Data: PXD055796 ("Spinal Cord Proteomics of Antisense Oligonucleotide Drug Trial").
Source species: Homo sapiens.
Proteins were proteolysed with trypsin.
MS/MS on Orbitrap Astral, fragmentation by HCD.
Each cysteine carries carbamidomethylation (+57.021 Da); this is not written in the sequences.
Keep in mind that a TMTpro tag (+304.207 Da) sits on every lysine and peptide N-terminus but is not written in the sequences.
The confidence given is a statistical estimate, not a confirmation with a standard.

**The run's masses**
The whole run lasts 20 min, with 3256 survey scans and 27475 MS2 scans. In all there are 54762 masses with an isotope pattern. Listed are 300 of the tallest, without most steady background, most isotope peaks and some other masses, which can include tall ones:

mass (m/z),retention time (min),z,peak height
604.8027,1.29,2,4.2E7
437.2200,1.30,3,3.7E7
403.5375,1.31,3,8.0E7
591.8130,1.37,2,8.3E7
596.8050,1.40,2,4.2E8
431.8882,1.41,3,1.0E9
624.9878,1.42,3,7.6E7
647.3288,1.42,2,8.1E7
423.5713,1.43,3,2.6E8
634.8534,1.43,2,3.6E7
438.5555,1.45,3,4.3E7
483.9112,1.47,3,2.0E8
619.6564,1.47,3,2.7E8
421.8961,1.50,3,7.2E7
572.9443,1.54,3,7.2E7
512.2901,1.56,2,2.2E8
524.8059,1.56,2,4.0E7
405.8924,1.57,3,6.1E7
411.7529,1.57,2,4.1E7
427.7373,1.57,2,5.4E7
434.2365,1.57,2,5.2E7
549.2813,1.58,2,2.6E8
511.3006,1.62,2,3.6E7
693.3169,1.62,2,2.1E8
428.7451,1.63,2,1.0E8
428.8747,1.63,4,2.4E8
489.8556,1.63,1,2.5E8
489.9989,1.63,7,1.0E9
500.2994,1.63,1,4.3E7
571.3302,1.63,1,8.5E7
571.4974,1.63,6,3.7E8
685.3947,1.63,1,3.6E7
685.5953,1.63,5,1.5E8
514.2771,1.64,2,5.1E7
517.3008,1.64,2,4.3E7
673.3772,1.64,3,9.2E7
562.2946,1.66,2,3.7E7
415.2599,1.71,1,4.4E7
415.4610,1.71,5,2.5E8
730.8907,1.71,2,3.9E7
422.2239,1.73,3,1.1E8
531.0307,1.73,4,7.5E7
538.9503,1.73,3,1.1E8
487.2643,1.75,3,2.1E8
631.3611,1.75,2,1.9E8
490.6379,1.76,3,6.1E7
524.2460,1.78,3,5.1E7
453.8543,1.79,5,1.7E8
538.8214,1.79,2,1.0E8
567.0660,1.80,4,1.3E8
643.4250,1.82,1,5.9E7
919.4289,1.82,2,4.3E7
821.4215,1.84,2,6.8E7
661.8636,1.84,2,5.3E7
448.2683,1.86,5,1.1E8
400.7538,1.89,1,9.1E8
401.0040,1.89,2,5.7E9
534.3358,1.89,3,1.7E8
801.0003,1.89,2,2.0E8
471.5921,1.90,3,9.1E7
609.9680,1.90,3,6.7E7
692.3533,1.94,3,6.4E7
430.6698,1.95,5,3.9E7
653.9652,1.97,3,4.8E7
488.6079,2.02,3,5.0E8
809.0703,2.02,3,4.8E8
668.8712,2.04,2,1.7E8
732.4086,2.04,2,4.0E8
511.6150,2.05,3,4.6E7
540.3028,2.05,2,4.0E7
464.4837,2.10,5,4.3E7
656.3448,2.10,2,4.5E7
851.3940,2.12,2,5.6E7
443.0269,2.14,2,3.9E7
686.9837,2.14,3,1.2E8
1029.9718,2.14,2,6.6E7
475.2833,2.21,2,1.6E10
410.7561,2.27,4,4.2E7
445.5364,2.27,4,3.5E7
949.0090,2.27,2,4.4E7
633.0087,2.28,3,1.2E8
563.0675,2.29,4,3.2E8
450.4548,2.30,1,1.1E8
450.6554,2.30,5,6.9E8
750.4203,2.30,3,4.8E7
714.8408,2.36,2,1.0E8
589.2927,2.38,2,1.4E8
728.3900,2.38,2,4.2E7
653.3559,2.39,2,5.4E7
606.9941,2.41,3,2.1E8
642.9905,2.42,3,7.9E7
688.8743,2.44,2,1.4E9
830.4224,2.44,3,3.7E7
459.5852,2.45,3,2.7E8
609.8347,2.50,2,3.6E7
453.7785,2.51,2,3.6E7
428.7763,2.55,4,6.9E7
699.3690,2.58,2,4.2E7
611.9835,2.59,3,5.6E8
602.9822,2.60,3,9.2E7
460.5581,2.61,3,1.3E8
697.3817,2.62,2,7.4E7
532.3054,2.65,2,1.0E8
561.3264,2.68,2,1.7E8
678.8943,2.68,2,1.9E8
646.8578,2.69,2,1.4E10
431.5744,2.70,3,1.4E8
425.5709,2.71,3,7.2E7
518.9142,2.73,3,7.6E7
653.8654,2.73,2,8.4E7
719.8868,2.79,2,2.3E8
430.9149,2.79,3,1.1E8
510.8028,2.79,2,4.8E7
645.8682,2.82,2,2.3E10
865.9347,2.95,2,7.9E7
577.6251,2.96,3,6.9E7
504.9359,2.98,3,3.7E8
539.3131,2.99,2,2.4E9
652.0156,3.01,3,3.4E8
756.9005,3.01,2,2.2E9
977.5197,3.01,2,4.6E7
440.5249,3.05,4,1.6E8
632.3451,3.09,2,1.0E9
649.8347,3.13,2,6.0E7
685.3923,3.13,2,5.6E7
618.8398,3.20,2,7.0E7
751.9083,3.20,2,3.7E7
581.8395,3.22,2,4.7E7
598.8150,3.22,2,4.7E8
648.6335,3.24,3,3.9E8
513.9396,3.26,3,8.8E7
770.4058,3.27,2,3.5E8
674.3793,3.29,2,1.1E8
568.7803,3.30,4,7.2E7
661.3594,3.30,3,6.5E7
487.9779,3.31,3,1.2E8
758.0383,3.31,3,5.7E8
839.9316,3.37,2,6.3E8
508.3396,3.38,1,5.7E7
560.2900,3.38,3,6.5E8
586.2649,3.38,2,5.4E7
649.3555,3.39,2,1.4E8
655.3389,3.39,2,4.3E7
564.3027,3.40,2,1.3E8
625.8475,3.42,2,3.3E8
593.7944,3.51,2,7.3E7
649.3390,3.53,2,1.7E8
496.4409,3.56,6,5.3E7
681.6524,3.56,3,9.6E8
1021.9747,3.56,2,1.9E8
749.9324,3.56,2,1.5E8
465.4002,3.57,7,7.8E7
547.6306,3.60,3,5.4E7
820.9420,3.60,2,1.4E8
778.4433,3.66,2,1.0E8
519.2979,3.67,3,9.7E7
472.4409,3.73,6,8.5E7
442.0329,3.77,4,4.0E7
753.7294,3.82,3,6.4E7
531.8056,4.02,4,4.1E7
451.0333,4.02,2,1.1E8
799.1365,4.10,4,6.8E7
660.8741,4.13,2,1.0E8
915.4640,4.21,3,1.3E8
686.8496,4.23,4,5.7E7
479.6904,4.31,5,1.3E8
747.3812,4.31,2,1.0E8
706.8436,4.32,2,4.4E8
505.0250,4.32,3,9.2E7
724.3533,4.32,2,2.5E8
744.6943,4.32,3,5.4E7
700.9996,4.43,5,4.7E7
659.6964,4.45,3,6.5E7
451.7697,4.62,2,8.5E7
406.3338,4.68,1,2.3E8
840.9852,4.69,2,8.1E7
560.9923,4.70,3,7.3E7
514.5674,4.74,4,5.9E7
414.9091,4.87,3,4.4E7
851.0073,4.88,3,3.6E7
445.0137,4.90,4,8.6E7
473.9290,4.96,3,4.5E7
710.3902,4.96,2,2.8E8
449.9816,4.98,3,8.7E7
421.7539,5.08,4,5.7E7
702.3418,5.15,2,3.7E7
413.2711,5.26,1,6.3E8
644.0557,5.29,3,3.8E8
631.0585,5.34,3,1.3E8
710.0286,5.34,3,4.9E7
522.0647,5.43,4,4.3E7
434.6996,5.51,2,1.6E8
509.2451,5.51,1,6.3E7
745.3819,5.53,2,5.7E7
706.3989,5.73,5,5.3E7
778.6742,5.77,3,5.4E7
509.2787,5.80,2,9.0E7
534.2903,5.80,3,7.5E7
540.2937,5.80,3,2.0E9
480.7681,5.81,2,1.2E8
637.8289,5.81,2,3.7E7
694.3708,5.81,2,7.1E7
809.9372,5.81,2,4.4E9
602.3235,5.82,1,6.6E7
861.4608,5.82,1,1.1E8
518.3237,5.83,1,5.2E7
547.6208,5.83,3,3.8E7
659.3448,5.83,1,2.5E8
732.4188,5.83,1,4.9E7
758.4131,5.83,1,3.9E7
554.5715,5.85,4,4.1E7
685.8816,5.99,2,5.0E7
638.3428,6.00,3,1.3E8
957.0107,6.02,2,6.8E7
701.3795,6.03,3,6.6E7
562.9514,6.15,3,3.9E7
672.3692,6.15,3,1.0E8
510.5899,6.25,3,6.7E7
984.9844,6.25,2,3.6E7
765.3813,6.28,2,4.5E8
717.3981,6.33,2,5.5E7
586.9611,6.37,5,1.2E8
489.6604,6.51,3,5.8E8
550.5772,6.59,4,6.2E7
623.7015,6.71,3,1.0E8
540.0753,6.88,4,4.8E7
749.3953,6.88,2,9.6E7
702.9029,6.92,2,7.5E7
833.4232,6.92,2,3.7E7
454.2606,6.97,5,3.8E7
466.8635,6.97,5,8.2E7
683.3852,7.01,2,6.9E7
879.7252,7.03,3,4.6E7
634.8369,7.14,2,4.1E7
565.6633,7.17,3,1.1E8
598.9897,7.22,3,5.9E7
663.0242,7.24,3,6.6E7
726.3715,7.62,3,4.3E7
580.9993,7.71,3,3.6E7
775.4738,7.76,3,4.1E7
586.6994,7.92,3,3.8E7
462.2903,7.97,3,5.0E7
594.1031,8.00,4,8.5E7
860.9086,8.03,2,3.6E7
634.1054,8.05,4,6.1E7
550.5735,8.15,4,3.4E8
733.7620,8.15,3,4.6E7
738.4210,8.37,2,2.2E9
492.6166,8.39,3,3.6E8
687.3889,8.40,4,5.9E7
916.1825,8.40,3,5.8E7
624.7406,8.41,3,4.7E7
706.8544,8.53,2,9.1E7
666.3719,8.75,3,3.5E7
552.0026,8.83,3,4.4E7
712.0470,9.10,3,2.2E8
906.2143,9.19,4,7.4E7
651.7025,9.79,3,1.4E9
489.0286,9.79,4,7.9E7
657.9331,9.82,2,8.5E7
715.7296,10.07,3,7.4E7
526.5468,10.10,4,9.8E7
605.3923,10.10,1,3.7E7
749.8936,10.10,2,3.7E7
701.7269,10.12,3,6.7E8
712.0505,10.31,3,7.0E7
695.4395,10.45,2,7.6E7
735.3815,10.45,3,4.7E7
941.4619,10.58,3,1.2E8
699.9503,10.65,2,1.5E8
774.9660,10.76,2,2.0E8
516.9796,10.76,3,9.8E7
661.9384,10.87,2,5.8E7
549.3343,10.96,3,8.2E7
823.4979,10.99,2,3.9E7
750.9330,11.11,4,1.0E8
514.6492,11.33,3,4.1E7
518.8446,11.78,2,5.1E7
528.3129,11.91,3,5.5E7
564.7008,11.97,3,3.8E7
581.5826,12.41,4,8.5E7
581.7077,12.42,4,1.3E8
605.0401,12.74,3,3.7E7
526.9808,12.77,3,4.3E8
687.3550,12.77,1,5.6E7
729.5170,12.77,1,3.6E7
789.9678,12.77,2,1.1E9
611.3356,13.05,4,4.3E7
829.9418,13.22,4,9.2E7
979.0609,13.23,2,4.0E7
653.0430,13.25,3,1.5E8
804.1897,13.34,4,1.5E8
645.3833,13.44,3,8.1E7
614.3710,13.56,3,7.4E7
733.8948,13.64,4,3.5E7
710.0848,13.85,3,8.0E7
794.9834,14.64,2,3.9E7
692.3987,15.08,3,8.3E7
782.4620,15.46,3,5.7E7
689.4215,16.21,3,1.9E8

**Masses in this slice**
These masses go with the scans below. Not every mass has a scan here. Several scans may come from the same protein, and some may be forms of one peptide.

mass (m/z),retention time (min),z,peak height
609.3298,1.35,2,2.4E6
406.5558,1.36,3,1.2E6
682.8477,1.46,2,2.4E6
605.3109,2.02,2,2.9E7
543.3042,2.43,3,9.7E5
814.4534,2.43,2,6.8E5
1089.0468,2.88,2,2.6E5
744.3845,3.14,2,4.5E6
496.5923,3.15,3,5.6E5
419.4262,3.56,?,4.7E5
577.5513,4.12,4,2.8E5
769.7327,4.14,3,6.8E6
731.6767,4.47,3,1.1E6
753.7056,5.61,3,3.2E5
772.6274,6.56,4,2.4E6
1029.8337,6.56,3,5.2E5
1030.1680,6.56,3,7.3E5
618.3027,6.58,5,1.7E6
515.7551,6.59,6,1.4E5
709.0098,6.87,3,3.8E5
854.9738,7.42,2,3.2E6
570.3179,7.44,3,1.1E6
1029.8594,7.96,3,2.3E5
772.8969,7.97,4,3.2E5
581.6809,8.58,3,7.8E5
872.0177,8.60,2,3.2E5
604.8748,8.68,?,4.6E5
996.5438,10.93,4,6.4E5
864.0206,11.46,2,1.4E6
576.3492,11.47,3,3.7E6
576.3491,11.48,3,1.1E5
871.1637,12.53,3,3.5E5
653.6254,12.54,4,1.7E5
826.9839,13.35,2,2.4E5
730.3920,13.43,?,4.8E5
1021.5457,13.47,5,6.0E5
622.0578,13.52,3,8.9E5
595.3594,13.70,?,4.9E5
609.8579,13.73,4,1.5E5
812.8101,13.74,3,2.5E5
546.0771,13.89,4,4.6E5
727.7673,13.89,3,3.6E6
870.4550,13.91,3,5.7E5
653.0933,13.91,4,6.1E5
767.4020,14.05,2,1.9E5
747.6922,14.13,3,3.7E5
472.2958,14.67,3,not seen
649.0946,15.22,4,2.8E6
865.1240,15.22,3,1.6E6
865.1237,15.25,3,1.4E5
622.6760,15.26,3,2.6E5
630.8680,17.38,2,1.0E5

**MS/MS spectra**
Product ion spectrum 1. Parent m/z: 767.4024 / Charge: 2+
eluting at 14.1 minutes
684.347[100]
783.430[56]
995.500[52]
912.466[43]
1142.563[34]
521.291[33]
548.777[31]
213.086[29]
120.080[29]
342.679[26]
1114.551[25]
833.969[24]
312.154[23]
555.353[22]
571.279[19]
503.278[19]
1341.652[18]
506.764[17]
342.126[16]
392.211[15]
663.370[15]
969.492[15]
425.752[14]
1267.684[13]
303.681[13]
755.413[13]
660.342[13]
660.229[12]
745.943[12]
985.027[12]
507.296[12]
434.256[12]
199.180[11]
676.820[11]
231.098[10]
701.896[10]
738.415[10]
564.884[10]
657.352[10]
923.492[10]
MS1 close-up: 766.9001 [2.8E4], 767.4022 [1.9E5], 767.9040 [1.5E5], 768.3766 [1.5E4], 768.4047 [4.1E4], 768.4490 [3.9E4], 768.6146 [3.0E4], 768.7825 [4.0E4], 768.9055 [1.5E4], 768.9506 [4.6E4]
Top hit: ESYVETELIF
Reliability: confident, 98%
Peak labels: 120.080 is immonium F | 213.086 is internal ET-H2O | 231.098 is internal ET | 434.256 is b1+ | 503.278 is b2-H2O+ | 521.291 is b2+ | 684.347 is b3+ | 783.430 is b4+ | 912.466 is b5+ | 995.500 is b6-H2O+ | 1142.563 is b7+

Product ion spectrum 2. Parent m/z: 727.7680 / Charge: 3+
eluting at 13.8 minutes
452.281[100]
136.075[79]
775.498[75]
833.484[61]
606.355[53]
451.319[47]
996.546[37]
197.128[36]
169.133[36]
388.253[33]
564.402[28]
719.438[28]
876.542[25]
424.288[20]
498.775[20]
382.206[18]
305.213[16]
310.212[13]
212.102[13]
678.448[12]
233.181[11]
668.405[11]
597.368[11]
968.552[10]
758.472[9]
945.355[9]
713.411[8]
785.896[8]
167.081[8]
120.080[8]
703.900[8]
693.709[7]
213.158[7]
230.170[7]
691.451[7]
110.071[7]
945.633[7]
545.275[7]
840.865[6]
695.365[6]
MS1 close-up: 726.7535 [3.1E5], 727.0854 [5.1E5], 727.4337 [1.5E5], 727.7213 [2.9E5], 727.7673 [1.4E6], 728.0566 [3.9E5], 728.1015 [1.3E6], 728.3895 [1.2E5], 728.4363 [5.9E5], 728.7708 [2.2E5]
Top hit: FPGINYPVLTPNLK
Reliability: confident, 99%
Peak labels: 120.080 is immonium F | 136.075 is immonium Y | 169.133 is internal PV-CO | 197.128 is internal PV | 212.102 is internal PN | 213.158 is internal VL | 305.213 is whole tag | 310.212 is internal PVL | 382.206 is internal PGIN | 388.253 is y4++ | 424.288 is a1+ | 451.319 is y1+ | 452.281 is b1+ | 564.402 is y2+ | 606.355 is b3+ | 678.448 is y3+ | 719.438 is b4+ | 758.472 is y4-NH3+ | 775.498 is y4+ | 833.484 is b5+ | 876.542 is y5+ | 968.552 is a6+ | 996.546 is b6+

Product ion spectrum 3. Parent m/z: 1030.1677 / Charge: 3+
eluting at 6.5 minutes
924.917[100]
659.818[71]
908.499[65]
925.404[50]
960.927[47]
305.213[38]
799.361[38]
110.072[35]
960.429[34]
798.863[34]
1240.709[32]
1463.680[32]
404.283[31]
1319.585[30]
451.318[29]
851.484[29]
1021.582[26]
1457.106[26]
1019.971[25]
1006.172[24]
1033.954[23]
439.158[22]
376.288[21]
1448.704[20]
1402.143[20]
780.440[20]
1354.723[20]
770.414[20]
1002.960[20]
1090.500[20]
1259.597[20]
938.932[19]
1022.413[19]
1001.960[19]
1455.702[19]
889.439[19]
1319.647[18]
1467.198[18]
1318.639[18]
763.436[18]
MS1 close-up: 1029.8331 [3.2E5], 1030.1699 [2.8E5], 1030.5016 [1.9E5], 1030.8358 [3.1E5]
Top hit: VHNDAQSFDYDHDAFLGAEEAK isolated at M+1
Reliability: confident, 99%
Peak labels: 110.072 is immonium H | 305.213 is whole tag | 376.288 is a1+ | 404.283 is b1+ | 439.158 is internal DHDA | 451.318 is y1+ | 659.818 is b9++ | 770.414 is b4+ | 780.440 is y4+ | 798.863 is b11++ | 799.361 is b11++ M+1 | 851.484 is y5+ | 908.499 is y6+ | 924.917 is b13++ | 960.429 is b14++ | 960.927 is b14++ M+1 | 1021.582 is y7+ | 1033.954 is b15++ | 1090.500 is b16++ | 1318.639 is b9+ | 1319.647 is b9+ M+1 | 1354.723 is y10+ | 1463.680 is b10-H2O+

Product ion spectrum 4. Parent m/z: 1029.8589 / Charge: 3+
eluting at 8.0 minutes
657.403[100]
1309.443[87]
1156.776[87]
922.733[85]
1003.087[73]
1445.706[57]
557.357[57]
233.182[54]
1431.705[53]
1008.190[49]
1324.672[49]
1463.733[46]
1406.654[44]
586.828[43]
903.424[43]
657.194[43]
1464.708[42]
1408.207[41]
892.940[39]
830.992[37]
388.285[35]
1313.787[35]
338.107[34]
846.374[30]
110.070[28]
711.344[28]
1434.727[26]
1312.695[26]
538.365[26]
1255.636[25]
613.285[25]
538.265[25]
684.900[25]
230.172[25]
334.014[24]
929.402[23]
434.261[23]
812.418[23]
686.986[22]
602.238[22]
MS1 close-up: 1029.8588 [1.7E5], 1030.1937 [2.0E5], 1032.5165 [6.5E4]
Top hit: M(ox)QMLEDEDDLAYAETEKK
Reliability: doubtful, 30%
Runners-up: MQM(ox)LEDEDDLAYAETEKK, doubtful, 30%
Same sequence; the site is what is uncertain.
Peak labels, taking the likeliest candidate: 557.357 is y4++ | 657.403 is y6++ | 711.344 is b3+ | 830.992 is y9++ | 1313.787 is y6+

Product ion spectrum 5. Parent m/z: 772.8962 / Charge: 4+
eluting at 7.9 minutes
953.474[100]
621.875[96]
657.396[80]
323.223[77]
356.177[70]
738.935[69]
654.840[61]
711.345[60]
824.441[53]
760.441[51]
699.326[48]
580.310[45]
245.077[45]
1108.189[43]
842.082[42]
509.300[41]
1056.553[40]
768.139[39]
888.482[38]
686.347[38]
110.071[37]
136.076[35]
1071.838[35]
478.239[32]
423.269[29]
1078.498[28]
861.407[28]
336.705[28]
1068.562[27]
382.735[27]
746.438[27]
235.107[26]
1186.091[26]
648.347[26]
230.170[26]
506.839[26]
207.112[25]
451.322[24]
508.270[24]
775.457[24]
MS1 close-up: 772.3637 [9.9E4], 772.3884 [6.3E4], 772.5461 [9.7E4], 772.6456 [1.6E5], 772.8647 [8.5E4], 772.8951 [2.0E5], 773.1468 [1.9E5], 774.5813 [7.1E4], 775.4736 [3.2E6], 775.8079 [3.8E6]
Top hit: M(ox)QMLEDEDDLAYAETEKK isolated at M+1
Reliability: confident, 98%
Peak labels: 136.076 is immonium Y | 451.322 is y1+ | 506.839 is y3++ | 580.310 is b2+ | 621.875 is y5++ | 657.396 is y6++ | 711.345 is b3+ | 738.935 is y7++ | 760.441 is b4-CH4SO+ | 768.139 is prec-H2O++++ | 824.441 is b4+ | 953.474 is b5+

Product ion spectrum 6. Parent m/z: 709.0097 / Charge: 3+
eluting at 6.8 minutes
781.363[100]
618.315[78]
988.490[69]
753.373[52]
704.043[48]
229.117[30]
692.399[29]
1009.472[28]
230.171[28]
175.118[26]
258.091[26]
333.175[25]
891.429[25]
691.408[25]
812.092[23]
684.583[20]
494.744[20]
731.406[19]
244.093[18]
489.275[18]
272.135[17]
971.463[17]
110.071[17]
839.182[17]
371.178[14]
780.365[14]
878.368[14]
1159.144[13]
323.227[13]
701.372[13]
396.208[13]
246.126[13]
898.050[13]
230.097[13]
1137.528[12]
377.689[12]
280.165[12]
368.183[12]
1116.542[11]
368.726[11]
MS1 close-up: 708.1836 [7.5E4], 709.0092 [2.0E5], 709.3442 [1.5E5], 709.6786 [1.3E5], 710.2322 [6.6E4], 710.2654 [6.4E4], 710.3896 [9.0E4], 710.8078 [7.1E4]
Top hit: T(-h2o)DDYLDQPCLETVNR
Reliability: tentative, 45%
Runners-up: TDD(-h2o)YLDQPCLETVNR, doubtful, 20%; TD(-h2o)DYLDQPCLETVNR, doubtful, 20%
Same sequence; the site is what is uncertain.
Peak labels, taking the likeliest candidate: 175.118 is y1+ | 229.117 is internal LD | 230.097 is internal PC-CO | 244.093 is internal DQ | 258.091 is internal PC | 272.135 is y2-NH3+ | 489.275 is y4+ | 494.744 is y8++ | 618.315 is y5+ | 731.406 is y6+ | 753.373 is a4+ | 781.363 is b4+ | 891.429 is y7+ | 971.463 is y8-NH3+ | 988.490 is y8+ | 1009.472 is b6+ | 1116.542 is y9+ | 1137.528 is b7+

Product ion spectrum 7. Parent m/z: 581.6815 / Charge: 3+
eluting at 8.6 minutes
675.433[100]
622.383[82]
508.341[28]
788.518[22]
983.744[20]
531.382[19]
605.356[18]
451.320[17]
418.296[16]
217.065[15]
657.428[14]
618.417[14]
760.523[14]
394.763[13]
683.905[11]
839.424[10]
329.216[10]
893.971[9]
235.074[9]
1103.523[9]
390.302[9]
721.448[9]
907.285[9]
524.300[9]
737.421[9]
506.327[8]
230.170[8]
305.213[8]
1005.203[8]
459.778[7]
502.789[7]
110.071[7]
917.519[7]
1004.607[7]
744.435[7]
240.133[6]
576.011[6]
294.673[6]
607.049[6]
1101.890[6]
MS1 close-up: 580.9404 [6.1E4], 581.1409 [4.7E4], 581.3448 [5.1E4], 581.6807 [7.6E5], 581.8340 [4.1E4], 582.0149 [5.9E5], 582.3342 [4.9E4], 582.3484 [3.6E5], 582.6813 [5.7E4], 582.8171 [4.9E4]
Top hit: ILSGIM(ox)SVNGK
Reliability: confident, 99%
Peak labels: 217.065 is internal M(ox)S-H2O | 235.074 is internal M(ox)S | 305.213 is whole tag | 390.302 is a1+ | 418.296 is b1+ | 451.320 is y1+ | 508.341 is y2+ | 531.382 is b2+ | 576.011 is prec-NH3+++ | 605.356 is y3-NH3+ | 618.417 is b3+ | 622.383 is y3+ | 657.428 is b4-H2O+ | 675.433 is b4+ | 721.448 is y4+ | 760.523 is a5+ | 788.518 is b5+ | 1004.607 is y7-CH4SO+

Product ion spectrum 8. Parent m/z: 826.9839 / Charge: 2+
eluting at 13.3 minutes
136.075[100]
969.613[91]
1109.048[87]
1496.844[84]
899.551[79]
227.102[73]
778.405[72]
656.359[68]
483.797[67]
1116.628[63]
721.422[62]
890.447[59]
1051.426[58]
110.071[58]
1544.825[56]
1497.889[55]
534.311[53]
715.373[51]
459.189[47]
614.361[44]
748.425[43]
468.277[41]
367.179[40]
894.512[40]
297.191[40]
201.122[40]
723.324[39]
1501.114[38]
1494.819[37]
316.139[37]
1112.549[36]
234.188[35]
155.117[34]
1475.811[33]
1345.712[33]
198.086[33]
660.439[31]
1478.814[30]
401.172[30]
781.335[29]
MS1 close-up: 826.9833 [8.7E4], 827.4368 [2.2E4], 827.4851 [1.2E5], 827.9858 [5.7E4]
Top hit: AIQAVLSLYASGR
Reliability: tentative, 60%
Peak labels: 136.075 is immonium Y | 969.613 is b7-H2O+

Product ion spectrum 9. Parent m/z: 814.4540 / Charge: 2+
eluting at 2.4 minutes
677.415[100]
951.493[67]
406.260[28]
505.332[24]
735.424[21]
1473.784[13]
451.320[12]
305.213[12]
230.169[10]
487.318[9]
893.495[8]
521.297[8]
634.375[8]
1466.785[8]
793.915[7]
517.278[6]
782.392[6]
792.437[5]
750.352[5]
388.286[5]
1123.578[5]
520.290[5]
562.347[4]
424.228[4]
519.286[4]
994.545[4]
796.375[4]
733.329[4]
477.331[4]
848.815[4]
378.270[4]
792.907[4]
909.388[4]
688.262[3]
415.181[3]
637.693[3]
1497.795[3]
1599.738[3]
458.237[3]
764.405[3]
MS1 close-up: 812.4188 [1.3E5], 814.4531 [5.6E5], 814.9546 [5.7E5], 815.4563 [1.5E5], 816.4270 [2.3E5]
Top hit: TVETTDPEK
Reliability: confident, 99%
Peak labels: 305.213 is whole tag | 378.270 is a1+ | 406.260 is b1+ | 415.181 is internal TTDP | 451.320 is y1+ | 477.331 is a2+ | 487.318 is b2-H2O+ | 505.332 is b2+ | 562.347 is y2-H2O+ | 634.375 is b3+ | 677.415 is y3+ | 735.424 is b4+ | 792.437 is y4+ | 893.495 is y5+ | 951.493 is b6+ | 994.545 is y6+ | 1123.578 is y7+

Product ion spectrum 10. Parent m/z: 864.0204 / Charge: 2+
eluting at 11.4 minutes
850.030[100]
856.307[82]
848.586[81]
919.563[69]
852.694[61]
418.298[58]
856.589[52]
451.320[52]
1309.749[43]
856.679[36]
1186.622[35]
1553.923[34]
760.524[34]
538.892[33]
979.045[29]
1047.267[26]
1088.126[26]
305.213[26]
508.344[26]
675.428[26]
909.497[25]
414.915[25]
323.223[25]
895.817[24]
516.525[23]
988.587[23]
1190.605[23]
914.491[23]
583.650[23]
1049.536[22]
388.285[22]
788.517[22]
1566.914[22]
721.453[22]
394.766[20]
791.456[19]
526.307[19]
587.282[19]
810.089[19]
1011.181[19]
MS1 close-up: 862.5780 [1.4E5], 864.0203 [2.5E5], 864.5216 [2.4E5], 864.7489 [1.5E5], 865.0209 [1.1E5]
Compared with scan 7, the neutral mass is about 16.00 Da lighter. Shared peaks include scan 7's b1+, b5+, y1+, y2+ and y4+.
Top hit: ILSGIMSVNGK
Reliability: confident, 99%
Peak labels: 305.213 is whole tag | 418.298 is b1+ | 451.320 is y1+ | 508.344 is y2+ | 721.453 is y4+ | 760.524 is a5+ | 788.517 is b5+ | 791.456 is y5-NH3+ | 919.563 is b6+ | 988.587 is b7-H2O+ | 1309.749 is y10+

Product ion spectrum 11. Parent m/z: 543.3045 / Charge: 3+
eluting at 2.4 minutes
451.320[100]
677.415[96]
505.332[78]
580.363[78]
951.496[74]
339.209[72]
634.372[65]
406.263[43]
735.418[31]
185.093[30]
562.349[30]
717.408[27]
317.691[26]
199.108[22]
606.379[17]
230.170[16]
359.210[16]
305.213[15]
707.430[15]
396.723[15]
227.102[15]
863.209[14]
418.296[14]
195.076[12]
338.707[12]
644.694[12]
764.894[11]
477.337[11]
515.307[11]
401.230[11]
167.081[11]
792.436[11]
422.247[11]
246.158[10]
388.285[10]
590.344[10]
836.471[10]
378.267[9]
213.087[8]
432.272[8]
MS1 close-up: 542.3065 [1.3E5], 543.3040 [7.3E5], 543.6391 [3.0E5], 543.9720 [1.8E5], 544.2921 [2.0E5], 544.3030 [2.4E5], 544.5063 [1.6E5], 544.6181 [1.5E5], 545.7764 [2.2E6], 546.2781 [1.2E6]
Same neutral mass as scan 9, at another charge and at about the same time. The peaks in common include that scan's b1+, b2+, b3+, b4+, b6+, y1+, y3+ and y4+.
Top hit: TVETTDPEK
Reliability: confident, 99%
Peak labels: 185.093 is internal DP-CO | 199.108 is internal PE-CO | 213.087 is internal DP | 227.102 is internal PE | 305.213 is whole tag | 339.209 is y3++ | 378.267 is a1+ | 396.723 is y4++ | 406.263 is b1+ | 451.320 is y1+ | 477.337 is a2+ | 505.332 is b2+ | 562.349 is y2-H2O+ | 580.363 is y2+ | 606.379 is a3+ | 634.372 is b3+ | 677.415 is y3+ | 707.430 is a4+ | 717.408 is b4-H2O+ | 735.418 is b4+ | 792.436 is y4+ | 836.471 is b5+ | 951.496 is b6+

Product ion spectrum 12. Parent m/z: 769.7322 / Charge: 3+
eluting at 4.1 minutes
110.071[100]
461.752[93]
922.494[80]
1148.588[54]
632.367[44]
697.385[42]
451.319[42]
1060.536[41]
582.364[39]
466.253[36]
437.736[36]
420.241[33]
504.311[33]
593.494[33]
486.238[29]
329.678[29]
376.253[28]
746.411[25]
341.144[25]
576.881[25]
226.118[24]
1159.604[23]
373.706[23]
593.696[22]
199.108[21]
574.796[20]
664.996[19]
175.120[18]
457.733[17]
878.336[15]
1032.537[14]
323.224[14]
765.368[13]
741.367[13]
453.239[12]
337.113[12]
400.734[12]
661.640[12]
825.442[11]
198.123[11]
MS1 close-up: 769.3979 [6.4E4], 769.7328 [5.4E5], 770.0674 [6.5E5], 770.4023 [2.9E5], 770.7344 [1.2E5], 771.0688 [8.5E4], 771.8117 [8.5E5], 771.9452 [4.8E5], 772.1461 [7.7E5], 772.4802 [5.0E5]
Top hit: AQQNQGEVPEPQDMK
Reliability: confident, 99%
Peak labels: 198.123 is internal PQ-CO | 226.118 is internal PQ | 341.144 is internal PQD | 376.253 is b1+ | 451.319 is y1+ | 453.239 is y5-NH3++ | 461.752 is y5++ | 504.311 is b2+ | 574.796 is y7++ | 582.364 is y2+ | 632.367 is b3+ | 697.385 is y3+ | 746.411 is b4+ | 825.442 is y4+ | 922.494 is y5+ | 1032.537 is a7+ | 1060.536 is b7+ | 1148.588 is y7+ | 1159.604 is b8+

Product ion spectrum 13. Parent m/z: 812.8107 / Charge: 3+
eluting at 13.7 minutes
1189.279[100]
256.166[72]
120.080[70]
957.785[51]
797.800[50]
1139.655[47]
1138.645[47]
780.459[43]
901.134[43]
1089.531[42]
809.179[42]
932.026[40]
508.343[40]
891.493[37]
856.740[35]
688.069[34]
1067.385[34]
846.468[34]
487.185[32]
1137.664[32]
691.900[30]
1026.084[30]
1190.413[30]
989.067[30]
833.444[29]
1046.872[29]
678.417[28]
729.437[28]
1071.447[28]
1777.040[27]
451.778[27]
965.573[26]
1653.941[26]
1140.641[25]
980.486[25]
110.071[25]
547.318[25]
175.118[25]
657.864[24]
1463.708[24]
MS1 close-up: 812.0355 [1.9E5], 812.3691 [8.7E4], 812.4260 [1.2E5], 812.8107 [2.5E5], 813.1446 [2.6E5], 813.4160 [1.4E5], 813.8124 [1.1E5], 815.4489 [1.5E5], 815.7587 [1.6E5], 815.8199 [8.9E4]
Top hit: QNLDALLNQLKSFPAR
Reliability: fairly confident, 90%
Peak labels: 120.080 is immonium F | 175.118 is y1+ | 547.318 is b2+ | 846.468 is b5+ | 965.573 is b12-NH3++ | 1777.040 is y13+

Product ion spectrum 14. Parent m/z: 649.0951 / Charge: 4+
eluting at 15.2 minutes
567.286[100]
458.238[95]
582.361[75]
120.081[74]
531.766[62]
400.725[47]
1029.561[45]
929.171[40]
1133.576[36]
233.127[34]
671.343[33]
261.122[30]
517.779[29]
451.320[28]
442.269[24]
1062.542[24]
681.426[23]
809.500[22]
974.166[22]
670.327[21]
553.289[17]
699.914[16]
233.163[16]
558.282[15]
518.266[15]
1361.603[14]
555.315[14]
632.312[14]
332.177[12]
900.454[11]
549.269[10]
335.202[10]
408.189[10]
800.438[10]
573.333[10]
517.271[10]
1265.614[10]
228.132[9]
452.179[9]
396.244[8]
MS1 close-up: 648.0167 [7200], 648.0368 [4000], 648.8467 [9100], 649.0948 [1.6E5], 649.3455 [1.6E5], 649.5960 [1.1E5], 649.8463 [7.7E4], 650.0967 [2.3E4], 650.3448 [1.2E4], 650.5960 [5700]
Top hit: HNIMDFAMPYFIQVMK
Reliability: confident, 99%
Peak labels: 120.081 is immonium F | 228.132 is internal NI | 233.127 is internal PY-CO | 261.122 is internal PY | 335.202 is b3++ | 400.725 is b4++ | 442.269 is b1+ | 451.320 is y1+ | 458.238 is b5++ | 531.766 is b6++ | 558.282 is b7-H2O++ | 567.286 is b7++ | 582.361 is y2+ | 681.426 is y3+ | 800.438 is b4+ | 809.500 is y4+ | 1062.542 is b6+ | 1133.576 is b7+

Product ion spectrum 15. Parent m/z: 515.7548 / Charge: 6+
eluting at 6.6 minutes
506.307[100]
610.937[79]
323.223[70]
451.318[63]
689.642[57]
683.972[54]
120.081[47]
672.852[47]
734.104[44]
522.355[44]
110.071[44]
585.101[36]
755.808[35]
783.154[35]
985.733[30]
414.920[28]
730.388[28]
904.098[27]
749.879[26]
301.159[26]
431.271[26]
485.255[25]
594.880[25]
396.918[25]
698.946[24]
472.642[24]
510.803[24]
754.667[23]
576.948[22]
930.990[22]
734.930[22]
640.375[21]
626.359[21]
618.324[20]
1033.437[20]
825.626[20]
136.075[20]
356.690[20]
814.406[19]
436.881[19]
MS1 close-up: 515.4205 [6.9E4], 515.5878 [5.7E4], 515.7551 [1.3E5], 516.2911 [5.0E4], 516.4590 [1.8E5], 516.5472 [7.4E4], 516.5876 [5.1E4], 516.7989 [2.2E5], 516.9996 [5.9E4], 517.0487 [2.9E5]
Top hit: VHNDAQSFDYDHDAFLGAEEAK isolated at M+2
Reliability: tentative, 45%
Peak labels: 110.071 is immonium H | 120.081 is immonium F | 136.075 is immonium Y | 451.318 is y1+ | 485.255 is b6++ | 522.355 is y2+ | 689.642 is b15+++

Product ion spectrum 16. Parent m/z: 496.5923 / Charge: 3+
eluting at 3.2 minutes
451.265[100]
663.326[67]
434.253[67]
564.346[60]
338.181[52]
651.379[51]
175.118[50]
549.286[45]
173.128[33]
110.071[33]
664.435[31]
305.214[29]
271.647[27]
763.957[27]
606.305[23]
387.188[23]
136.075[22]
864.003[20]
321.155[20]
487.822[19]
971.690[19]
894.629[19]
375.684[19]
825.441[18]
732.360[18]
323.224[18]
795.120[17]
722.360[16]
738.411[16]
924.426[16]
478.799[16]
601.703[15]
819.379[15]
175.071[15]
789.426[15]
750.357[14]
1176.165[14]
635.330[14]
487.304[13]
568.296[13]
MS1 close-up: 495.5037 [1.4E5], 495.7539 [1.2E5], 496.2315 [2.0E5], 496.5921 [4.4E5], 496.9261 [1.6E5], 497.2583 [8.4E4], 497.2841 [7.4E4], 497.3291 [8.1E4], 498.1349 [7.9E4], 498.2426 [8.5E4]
Top hit: EN(deam)GGSSSILYR
Reliability: confident, 99%
Peak labels: 136.075 is immonium Y | 175.071 is internal SS | 175.118 is y1+ | 305.214 is whole tag | 321.155 is y2-NH3+ | 338.181 is y2+ | 434.253 is b1+ | 451.265 is y3+ | 549.286 is b2+ | 564.346 is y4+ | 606.305 is b3+ | 635.330 is a4+ | 651.379 is y5+ | 663.326 is b4+ | 722.360 is a5+ | 738.411 is y6+ | 750.357 is b5+ | 819.379 is b6-H2O+ | 825.441 is y7+ | 924.426 is b7+

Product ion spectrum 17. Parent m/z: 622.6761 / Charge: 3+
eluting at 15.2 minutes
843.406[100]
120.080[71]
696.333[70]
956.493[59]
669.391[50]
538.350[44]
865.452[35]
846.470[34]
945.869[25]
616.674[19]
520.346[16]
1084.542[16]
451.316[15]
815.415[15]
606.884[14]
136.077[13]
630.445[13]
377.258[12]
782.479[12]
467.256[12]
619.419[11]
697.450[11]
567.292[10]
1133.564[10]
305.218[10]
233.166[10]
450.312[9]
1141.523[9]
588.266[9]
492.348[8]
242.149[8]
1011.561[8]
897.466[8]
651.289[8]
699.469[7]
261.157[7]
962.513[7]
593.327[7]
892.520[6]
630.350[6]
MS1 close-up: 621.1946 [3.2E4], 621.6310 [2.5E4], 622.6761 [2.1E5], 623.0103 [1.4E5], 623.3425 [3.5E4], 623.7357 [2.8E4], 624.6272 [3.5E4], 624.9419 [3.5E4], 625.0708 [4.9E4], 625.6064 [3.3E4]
Top hit: MMEFLQLMSK
Reliability: confident, 99%
Peak labels: 120.080 is immonium F | 242.149 is internal LQ | 261.157 is internal FL | 451.316 is y1+ | 520.346 is y2-H2O+ | 538.350 is y2+ | 567.292 is b2+ | 616.674 is prec-H2O+++ | 669.391 is y3+ | 696.333 is b3+ | 782.479 is y4+ | 843.406 is b4+ | 892.520 is y5-H2O+ | 956.493 is b5+ | 1084.542 is b6+

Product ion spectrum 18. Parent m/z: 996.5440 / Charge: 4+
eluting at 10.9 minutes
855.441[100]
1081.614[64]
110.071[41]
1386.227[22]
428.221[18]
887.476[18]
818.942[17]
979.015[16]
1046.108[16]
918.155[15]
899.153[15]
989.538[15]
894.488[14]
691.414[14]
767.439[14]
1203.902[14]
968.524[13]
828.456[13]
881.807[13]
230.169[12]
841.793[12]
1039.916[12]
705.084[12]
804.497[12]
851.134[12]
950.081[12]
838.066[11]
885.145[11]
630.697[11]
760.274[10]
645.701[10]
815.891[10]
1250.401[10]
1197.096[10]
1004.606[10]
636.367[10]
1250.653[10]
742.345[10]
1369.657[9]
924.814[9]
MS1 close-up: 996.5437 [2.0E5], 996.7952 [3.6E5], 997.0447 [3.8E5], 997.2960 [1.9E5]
Top hit: IICILSHPIKNTNDANSCQIIIPQNQVNR isolated at M+1
Reliability: fairly confident, 85%
Peak labels: 110.071 is immonium H | 428.221 is y7++ | 691.414 is b3+ | 705.084 is b13+++ | 804.497 is b4+ | 855.441 is y7+ | 887.476 is b18+++ | 968.524 is y8+ | 1004.606 is b6+ | 1081.614 is y9+ | 1386.227 is b19-NH3++

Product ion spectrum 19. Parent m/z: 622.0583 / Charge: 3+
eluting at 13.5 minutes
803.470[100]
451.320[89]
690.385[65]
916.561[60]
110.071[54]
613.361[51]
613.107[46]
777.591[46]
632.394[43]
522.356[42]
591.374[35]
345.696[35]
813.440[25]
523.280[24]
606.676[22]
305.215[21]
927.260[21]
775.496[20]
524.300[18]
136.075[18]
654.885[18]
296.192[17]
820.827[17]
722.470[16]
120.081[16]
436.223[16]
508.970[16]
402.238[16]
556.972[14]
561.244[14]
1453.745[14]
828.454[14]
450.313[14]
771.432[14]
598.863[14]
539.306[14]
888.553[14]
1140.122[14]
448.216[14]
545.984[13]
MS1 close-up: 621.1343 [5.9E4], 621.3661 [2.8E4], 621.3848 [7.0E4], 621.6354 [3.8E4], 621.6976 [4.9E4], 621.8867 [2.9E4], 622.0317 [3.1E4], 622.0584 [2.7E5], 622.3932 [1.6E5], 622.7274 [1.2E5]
Top hit: WQALLVQ(deam)IRK
Reliability: tentative, 40%
Peak labels: 305.215 is whole tag | 451.320 is y1+ | 690.385 is b3+ | 803.470 is b4+ | 916.561 is b5+

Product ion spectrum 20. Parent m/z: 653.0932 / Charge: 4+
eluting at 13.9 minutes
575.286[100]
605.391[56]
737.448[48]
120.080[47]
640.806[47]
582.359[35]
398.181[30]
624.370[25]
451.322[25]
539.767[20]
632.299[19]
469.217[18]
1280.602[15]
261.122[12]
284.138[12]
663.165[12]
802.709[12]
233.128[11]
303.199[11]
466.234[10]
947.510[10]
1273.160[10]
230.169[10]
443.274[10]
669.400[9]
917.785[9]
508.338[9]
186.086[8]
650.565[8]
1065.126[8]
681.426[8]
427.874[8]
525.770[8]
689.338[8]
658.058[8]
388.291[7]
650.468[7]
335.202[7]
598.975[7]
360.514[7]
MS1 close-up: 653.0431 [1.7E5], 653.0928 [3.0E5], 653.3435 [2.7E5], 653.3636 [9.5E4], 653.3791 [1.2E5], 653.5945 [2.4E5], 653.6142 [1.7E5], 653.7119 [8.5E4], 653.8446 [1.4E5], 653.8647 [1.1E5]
Compared with scan 14, this peptide measures about 15.99 Da heavier. Shared peaks include that scan's b3++, y1+, y2+ and y3+. Moved by the same mass, divided by the ion's charge: scan 14's b5++ to 466.234, b6++ to 539.767, b7++ to 575.286.
Top hit: HNIM(ox)DFAMPYFIQVMK
Reliability: confident, 99%
Peak labels: 120.080 is immonium F | 233.128 is internal PY-CO | 261.122 is internal PY | 335.202 is b3++ | 451.322 is y1+ | 466.234 is b5++ | 539.767 is b6++ | 575.286 is b7++ | 582.359 is y2+ | 632.299 is b8-NH3++ | 640.806 is b8++ | 669.400 is b3+ | 681.426 is y3+ | 689.338 is b9++ | 1280.602 is b8+

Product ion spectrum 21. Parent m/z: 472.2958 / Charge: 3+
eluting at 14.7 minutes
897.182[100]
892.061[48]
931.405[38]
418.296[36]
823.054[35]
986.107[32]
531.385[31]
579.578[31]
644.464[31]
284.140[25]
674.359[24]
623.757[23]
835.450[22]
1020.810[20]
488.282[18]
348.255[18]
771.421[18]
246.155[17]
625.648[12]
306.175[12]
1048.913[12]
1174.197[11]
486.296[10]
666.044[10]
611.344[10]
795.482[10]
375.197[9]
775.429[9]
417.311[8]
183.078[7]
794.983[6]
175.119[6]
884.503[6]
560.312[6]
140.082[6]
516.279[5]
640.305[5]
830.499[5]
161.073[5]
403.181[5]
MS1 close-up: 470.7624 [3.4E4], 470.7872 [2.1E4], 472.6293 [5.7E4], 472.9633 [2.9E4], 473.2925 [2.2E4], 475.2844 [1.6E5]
Top hit: LLLPWLEAR
Reliability: confident, 99%
Peak labels: 175.119 is y1+ | 246.155 is y2+ | 375.197 is y3+ | 418.296 is b1+ | 488.282 is y4+ | 531.385 is b2+ | 644.464 is b3+ | 674.359 is y5+ | 771.421 is y6+ | 884.503 is y7+

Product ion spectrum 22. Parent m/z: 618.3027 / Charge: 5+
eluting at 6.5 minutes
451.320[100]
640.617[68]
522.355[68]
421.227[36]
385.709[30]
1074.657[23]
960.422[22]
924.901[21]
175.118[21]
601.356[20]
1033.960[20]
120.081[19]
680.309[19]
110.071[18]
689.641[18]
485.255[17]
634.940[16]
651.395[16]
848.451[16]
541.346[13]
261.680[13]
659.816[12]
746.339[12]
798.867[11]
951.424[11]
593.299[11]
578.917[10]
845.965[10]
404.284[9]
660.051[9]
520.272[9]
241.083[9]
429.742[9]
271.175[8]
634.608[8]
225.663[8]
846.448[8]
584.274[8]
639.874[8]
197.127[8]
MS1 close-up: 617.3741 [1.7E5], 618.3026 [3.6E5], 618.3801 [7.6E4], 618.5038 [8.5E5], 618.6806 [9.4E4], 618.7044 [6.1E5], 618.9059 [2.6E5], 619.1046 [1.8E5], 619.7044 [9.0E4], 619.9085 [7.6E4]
Top hit: VHNDAQSFDYDHDAFLGAEEAK
Reliability: confident, 99%
Peak labels: 110.071 is immonium H | 120.081 is immonium F | 261.680 is y2++ | 271.175 is b2++ | 385.709 is b4++ | 404.284 is b1+ | 421.227 is b5++ | 451.320 is y1+ | 485.255 is b6++ | 522.355 is y2+ | 541.346 is b2+ | 593.299 is b8-H2O++ | 640.617 is b14+++ | 651.395 is y3+ | 659.816 is b9++ | 689.641 is b15+++ | 746.339 is b17+++ | 798.867 is b11++ | 924.901 is b13++ | 951.424 is b14-H2O++ | 960.422 is b14++ | 1033.960 is b15++

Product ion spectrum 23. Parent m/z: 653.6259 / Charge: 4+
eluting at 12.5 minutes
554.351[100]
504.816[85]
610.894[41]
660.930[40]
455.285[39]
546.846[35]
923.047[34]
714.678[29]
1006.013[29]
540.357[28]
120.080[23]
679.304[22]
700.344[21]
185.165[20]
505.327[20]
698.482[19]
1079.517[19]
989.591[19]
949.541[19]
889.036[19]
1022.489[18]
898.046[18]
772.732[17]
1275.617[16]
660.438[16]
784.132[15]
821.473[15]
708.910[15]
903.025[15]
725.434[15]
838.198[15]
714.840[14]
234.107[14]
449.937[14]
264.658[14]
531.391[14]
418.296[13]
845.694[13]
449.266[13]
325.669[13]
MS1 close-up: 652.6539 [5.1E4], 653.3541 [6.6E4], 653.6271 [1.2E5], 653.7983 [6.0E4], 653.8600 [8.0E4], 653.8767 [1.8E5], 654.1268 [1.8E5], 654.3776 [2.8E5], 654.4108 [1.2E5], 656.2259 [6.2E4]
Top hit: KGDVVIVLTGWRPGSGFTN
Reliability: confident, 99%
Peak labels: 120.080 is immonium F | 234.107 is y2+ | 455.285 is b3++ | 504.816 is b4++ | 554.351 is b5++ | 610.894 is b6++ | 679.304 is y7+ | 725.434 is b15+++ | 889.036 is b11++ | 1275.617 is y12-NH3+

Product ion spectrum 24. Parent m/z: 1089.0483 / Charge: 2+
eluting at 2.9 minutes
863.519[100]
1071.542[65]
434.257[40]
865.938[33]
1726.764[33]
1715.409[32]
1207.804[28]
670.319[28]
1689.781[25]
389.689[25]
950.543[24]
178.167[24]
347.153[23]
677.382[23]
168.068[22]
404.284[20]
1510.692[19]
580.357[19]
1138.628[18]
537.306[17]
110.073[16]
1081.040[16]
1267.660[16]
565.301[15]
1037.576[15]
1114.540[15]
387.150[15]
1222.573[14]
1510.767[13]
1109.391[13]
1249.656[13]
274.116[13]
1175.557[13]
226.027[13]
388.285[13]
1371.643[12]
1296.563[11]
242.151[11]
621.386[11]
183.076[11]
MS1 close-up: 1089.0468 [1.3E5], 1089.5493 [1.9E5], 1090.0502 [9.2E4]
Top hit: EMSGSNETSSPVSEK
Reliability: confident, 99%
Peak labels: 434.257 is b1+ | 537.306 is a2+ | 565.301 is b2+ | 580.357 is y2+ | 863.519 is y5+ | 950.543 is y6+ | 1037.576 is y7+ | 1138.628 is y8+ | 1249.656 is y9-H2O+ | 1267.660 is y9+ | 1296.563 is b10-H2O+ | 1510.692 is b12+ | 1726.764 is b14+

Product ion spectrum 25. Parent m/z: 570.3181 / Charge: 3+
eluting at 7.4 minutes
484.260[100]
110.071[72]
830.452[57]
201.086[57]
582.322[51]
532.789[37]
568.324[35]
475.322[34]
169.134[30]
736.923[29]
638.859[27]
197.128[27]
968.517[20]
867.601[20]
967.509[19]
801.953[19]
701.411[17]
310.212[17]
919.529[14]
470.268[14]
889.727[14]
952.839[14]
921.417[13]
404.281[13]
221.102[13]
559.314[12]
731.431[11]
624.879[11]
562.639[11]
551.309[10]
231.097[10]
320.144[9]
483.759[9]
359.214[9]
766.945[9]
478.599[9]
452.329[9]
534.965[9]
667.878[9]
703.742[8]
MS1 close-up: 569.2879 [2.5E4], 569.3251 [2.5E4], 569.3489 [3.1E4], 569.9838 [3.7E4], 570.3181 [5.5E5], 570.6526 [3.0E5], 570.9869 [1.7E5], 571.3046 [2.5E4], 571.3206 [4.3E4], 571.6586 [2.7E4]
Top hit: VAPEEHPVLLTEA
Reliability: confident, 99%
Peak labels: 110.071 is immonium H | 169.134 is internal PV-CO | 197.128 is internal PV | 201.086 is y2-H2O+ | 231.097 is internal TE | 310.212 is internal PVL | 320.144 is y3+ | 404.281 is b1+ | 475.322 is b2+ | 484.260 is b6++ | 532.789 is b7++ | 582.322 is b8++ | 638.859 is b9++ | 701.411 is b4+ | 736.923 is b11-H2O++ | 830.452 is b5+ | 967.509 is b6+ | 968.517 is b6+ M+1

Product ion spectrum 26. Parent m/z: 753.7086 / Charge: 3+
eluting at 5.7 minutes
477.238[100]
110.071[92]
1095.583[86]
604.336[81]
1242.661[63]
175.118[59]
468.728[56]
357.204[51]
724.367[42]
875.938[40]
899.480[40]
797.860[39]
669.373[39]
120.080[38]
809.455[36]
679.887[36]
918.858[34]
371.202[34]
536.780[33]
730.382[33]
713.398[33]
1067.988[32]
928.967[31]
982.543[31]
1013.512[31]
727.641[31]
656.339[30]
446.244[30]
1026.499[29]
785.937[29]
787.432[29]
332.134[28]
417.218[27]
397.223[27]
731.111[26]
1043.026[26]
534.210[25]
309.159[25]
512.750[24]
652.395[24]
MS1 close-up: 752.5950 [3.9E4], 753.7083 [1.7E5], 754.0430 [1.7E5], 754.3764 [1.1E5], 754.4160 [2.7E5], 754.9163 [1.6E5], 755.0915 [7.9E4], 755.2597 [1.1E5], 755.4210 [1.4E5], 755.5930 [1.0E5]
Top hit: NANHPDFPM(ox)QIEQLER
Reliability: tentative, 45%
Peak labels: 110.071 is immonium H | 120.080 is immonium F | 175.118 is y1+ | 371.202 is b4++ | 468.728 is b6-NH3++ | 477.238 is b6++ | 604.336 is b3+ | 656.339 is y5-H2O+ | 724.367 is b4-NH3+ | 787.432 is y6+ | 1043.026 is b15++ | 1095.583 is y9-CH4SO+

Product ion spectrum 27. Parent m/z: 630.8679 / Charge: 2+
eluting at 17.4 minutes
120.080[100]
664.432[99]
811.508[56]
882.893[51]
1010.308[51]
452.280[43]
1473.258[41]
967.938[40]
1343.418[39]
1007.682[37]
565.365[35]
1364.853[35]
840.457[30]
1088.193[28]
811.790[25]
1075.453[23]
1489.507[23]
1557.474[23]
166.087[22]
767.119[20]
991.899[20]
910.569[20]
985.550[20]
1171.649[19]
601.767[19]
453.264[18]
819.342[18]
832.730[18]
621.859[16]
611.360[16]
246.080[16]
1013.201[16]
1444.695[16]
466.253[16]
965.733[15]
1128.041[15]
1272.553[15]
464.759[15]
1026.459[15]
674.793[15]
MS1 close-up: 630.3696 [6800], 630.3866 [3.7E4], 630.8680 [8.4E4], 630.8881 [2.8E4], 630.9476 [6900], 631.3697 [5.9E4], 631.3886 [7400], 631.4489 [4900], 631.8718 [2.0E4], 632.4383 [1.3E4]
Top hit: FLVFVANF
Reliability: confident, 98%
Peak labels: 120.080 is immonium F | 166.087 is y1+ | 452.280 is b1+ | 565.365 is b2+ | 621.859 is prec-H2O++ | 664.432 is b3+ | 811.508 is b4+ | 910.569 is b5+

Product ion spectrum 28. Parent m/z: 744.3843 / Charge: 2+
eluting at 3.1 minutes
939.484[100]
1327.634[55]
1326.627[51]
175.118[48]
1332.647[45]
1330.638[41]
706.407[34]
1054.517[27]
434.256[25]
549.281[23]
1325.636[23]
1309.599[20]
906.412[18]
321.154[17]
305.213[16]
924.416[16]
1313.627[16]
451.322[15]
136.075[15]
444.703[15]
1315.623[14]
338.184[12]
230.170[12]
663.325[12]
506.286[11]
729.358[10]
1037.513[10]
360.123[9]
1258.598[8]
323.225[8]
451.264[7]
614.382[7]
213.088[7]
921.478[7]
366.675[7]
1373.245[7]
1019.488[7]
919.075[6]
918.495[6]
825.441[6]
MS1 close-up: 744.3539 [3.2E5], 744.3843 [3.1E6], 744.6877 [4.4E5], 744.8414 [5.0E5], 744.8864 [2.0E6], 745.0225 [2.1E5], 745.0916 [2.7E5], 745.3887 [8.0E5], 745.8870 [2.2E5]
The same neutral mass as scan 16, in a different charge state and at about the same time. The peaks in common include that scan's b1+, b2+, b4+, b7+, y1+, y2+, y3+ and y7+.
Top hit: EN(deam)GGSSSILYR
Reliability: confident, 99%
Peak labels: 136.075 is immonium Y | 175.118 is y1+ | 305.213 is whole tag | 321.154 is y2-NH3+ | 338.184 is y2+ | 434.256 is b1+ | 451.264 is y3+ | 549.281 is b2+ | 663.325 is b4+ | 825.441 is y7+ | 906.412 is b7-H2O+ | 921.478 is y9-H2O+ | 924.416 is b7+ | 939.484 is y9+ | 1019.488 is b8-H2O+ | 1037.513 is b8+ | 1054.517 is y10+

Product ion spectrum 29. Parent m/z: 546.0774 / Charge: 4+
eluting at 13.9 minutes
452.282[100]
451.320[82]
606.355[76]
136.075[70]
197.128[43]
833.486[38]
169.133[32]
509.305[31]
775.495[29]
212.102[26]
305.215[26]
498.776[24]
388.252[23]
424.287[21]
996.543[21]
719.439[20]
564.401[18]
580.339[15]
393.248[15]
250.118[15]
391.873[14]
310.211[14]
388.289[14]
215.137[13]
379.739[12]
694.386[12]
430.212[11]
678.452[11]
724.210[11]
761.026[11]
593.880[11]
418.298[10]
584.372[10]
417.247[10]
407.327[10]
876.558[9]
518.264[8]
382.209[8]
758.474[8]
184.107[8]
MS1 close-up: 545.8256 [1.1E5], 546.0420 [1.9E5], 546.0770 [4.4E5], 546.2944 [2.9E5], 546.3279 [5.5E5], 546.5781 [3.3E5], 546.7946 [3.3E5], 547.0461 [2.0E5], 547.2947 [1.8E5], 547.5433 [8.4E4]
Same neutral mass as scan 2, at another charge and at about the same time. Shared peaks include scan 2's b4+, b5+, b6+, y1+, y2+, y3+, y4+ and y4++.
Top hit: FPGINYPVLTPNLK
Reliability: confident, 99%
Peak labels: 136.075 is immonium Y | 169.133 is internal PV-CO | 184.107 is internal PN-CO | 197.128 is internal PV | 212.102 is internal PN | 215.137 is internal LT | 305.215 is whole tag | 310.211 is internal PVL | 379.739 is y4-NH3++ | 382.209 is internal PGIN | 388.252 is y4++ | 424.287 is a1+ | 451.320 is y1+ | 452.282 is b1+ | 564.401 is y2+ | 584.372 is y8-H2O++ | 606.355 is b3+ | 678.452 is y3+ | 719.439 is b4+ | 758.474 is y4-NH3+ | 775.495 is y4+ | 833.486 is b5+ | 996.543 is b6+

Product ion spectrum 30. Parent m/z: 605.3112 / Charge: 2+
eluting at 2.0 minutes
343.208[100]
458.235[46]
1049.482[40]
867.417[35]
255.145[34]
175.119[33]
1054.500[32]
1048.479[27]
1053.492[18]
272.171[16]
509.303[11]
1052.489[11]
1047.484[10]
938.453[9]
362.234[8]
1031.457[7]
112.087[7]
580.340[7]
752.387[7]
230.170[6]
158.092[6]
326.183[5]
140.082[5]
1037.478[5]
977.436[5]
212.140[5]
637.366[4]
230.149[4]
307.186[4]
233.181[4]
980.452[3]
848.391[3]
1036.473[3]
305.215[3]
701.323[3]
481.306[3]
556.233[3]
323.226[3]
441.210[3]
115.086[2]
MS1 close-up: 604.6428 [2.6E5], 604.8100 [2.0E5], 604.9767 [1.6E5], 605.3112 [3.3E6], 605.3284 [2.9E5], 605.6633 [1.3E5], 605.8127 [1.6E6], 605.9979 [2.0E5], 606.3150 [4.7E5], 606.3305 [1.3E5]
Top hit: GFAGDDAPR
Reliability: confident, 99%
Peak labels: 112.087 is immonium R-NH3 | 158.092 is y1-NH3+ | 175.119 is y1+ | 255.145 is y2-NH3+ | 272.171 is y2+ | 305.215 is whole tag | 326.183 is y3-NH3+ | 343.208 is y3+ | 362.234 is b1+ | 441.210 is y4-NH3+ | 458.235 is y4+ | 481.306 is a2+ | 509.303 is b2+ | 556.233 is y5-NH3+ | 580.340 is b3+ | 637.366 is b4+ | 701.323 is y7+ | 752.387 is b5+ | 848.391 is y8+ | 867.417 is b6+ | 938.453 is b7+

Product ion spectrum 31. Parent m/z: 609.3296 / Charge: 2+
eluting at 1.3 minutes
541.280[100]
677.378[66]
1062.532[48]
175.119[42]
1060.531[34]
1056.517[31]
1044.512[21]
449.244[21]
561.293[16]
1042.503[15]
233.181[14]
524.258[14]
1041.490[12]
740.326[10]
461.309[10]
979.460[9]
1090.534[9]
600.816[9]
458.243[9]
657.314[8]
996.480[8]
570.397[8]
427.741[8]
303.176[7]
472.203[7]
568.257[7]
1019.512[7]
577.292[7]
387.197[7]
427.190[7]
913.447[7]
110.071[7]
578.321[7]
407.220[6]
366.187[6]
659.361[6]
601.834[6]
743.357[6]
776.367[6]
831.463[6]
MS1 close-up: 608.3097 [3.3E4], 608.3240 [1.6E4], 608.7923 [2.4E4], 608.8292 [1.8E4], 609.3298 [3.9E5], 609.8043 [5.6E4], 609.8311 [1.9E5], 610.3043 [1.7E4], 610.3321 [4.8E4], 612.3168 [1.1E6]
Top hit: GVTDHTQR
Reliability: fairly confident, 90%
Peak labels: 110.071 is immonium H | 175.119 is y1+ | 303.176 is y2+ | 387.197 is y3-NH3+ | 449.244 is b6-H2O++ | 458.243 is b6++ | 461.309 is b2+ | 524.258 is y4-NH3+ | 541.280 is y4+ | 600.816 is prec-NH3++ | 659.361 is b4-H2O+ | 677.378 is b4+ | 740.326 is y6-NH3+

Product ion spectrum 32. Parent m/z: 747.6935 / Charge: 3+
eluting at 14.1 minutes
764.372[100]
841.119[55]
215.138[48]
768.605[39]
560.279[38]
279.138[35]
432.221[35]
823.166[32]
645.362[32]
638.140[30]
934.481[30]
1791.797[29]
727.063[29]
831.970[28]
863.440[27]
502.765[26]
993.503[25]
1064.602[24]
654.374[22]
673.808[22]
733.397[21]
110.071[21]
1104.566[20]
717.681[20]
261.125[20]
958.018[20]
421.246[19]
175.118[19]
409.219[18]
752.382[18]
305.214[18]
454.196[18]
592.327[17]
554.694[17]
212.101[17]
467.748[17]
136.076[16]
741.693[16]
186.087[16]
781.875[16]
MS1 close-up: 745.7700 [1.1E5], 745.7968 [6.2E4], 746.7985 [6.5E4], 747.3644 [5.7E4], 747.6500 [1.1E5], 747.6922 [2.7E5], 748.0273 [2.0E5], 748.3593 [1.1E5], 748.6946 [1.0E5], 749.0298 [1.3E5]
Top hit: AEGSDVANAVLDGADCIM(ox)L
Reliability: tentative, 60%
Peak labels: 215.138 is y2-CH4SO+ | 261.125 is y2-H2O+ | 279.138 is y2+ | 305.214 is whole tag | 741.693 is prec-H2O+++ | 764.372 is b5+ | 863.440 is b6+ | 934.481 is b7+

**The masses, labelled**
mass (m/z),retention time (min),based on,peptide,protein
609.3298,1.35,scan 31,GVTDHTQR,DYNC1H1
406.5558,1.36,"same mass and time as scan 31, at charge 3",GVTDHTQR,DYNC1H1
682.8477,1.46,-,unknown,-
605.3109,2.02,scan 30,GFAGDDAPR,ACTG1 (or a close relative)
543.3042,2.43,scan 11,TVETTDPEK,GDI1
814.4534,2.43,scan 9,TVETTDPEK,GDI1
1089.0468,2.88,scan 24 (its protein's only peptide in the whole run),EMSGSNETSSPVSEK,SRCIN1 (rests on one peptide)
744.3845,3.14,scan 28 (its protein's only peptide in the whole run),EN(deam)GGSSSILYR,SNTB2 (rests on one peptide)
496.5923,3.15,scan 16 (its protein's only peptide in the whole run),EN(deam)GGSSSILYR,SNTB2 (rests on one peptide)
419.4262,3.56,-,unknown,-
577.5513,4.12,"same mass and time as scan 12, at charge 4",AQQNQGEVPEPQDMK,DYNC1H1
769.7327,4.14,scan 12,AQQNQGEVPEPQDMK,DYNC1H1
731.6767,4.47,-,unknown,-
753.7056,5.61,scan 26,NANHPDFPM(ox)QIEQLER (only a guess),"DYNC1H1, if the peptide is right"
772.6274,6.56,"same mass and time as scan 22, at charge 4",VHNDAQSFDYDHDAFLGAEEAK,CALU
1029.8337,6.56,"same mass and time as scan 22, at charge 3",VHNDAQSFDYDHDAFLGAEEAK,CALU
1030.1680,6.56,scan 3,VHNDAQSFDYDHDAFLGAEEAK isolated at M+1,CALU
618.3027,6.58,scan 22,VHNDAQSFDYDHDAFLGAEEAK,CALU
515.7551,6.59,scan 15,VHNDAQSFDYDHDAFLGAEEAK isolated at M+2 (only a guess),"CALU, if the peptide is right"
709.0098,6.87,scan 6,T(-h2o)DDYLDQPCLETVNR (site uncertain),GDI1
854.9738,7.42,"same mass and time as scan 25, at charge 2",VAPEEHPVLLTEA,ACTG1 (or a close relative)
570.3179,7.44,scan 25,VAPEEHPVLLTEA,ACTG1 (or a close relative)
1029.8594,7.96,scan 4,M(ox)QMLEDEDDLAYAETEKK (only a guess),"DYNC1H1, if the peptide is right"
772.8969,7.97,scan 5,M(ox)QMLEDEDDLAYAETEKK isolated at M+1,DYNC1H1
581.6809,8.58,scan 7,ILSGIM(ox)SVNGK,GDI1 (or a close relative)
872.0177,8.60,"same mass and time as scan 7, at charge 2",ILSGIM(ox)SVNGK,GDI1 (or a close relative)
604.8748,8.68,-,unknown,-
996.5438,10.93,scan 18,IICILSHPIKNTNDANSCQIIIPQNQVNR isolated at M+1,GDI1
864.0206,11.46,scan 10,ILSGIMSVNGK,GDI1 (or a close relative)
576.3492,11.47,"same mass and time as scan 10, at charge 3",ILSGIMSVNGK,GDI1 (or a close relative)
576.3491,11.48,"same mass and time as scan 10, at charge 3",ILSGIMSVNGK,GDI1 (or a close relative)
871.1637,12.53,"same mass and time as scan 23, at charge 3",KGDVVIVLTGWRPGSGFTN,PKM
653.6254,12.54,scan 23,KGDVVIVLTGWRPGSGFTN,PKM
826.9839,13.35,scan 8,AIQAVLSLYASGR (uncertain),"ACTG1 (or a close relative), if the peptide is right"
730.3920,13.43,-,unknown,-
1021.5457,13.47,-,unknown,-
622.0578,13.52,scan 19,WQALLVQ(deam)IRK (only a guess),"DYNC1H1, if the peptide is right"
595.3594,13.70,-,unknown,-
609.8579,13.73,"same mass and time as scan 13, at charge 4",QNLDALLNQLKSFPAR,DYNC1H1
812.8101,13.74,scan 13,QNLDALLNQLKSFPAR,DYNC1H1
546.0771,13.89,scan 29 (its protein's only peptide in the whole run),FPGINYPVLTPNLK,HMGCL (rests on one peptide)
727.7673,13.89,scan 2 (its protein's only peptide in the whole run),FPGINYPVLTPNLK,HMGCL (rests on one peptide)
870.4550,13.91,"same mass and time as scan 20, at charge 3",HNIM(ox)DFAMPYFIQVMK,CLTC
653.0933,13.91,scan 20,HNIM(ox)DFAMPYFIQVMK,CLTC
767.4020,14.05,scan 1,ESYVETELIF,CLTC
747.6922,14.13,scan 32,AEGSDVANAVLDGADCIM(ox)L (uncertain),"PKM, if the peptide is right"
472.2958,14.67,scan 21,LLLPWLEAR,CLTC
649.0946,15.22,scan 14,HNIMDFAMPYFIQVMK,CLTC
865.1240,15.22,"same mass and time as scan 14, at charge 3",HNIMDFAMPYFIQVMK,CLTC
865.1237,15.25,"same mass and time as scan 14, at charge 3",HNIMDFAMPYFIQVMK,CLTC
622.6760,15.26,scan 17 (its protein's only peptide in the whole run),MMEFLQLMSK,UBAP1 (rests on one peptide)
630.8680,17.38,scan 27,FLVFVANF,GDI1

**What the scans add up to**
- Scans 1, 14, 20 and 21: 3 peptides of Clathrin heavy chain 1 (CLTC, Q00610). These scans cover residues 857-865, 1166-1175 and 1589-1604 of its 1675 residues.
- Scans 5, 12, 13 and 31: 4 peptides of Cytoplasmic dynein 1 heavy chain 1 (DYNC1H1, Q14204). These scans cover residues 492-506, 1361-1376, 3848-3855 and 4346-4363 of its 4646 residues. Scans 4, 19 and 26 may belong here too.
- Scans 6, 7, 9, 10, 11, 18 and 27: 5 peptides of Rab GDP dissociation inhibitor alpha (GDI1, P31150). These scans cover residues 18-28, 143-150, 194-208, 300-328 and 356-364 of its 447 residues. 1 of the peptides could also come from a close relative.
- Scans 25 and 30: 2 peptides of Actin, cytoplasmic 2 (ACTG1, P63261). These scans cover residues 20-28 and 96-108 of its 375 residues. Each could also come from a close relative. Scan 8 may belong here too.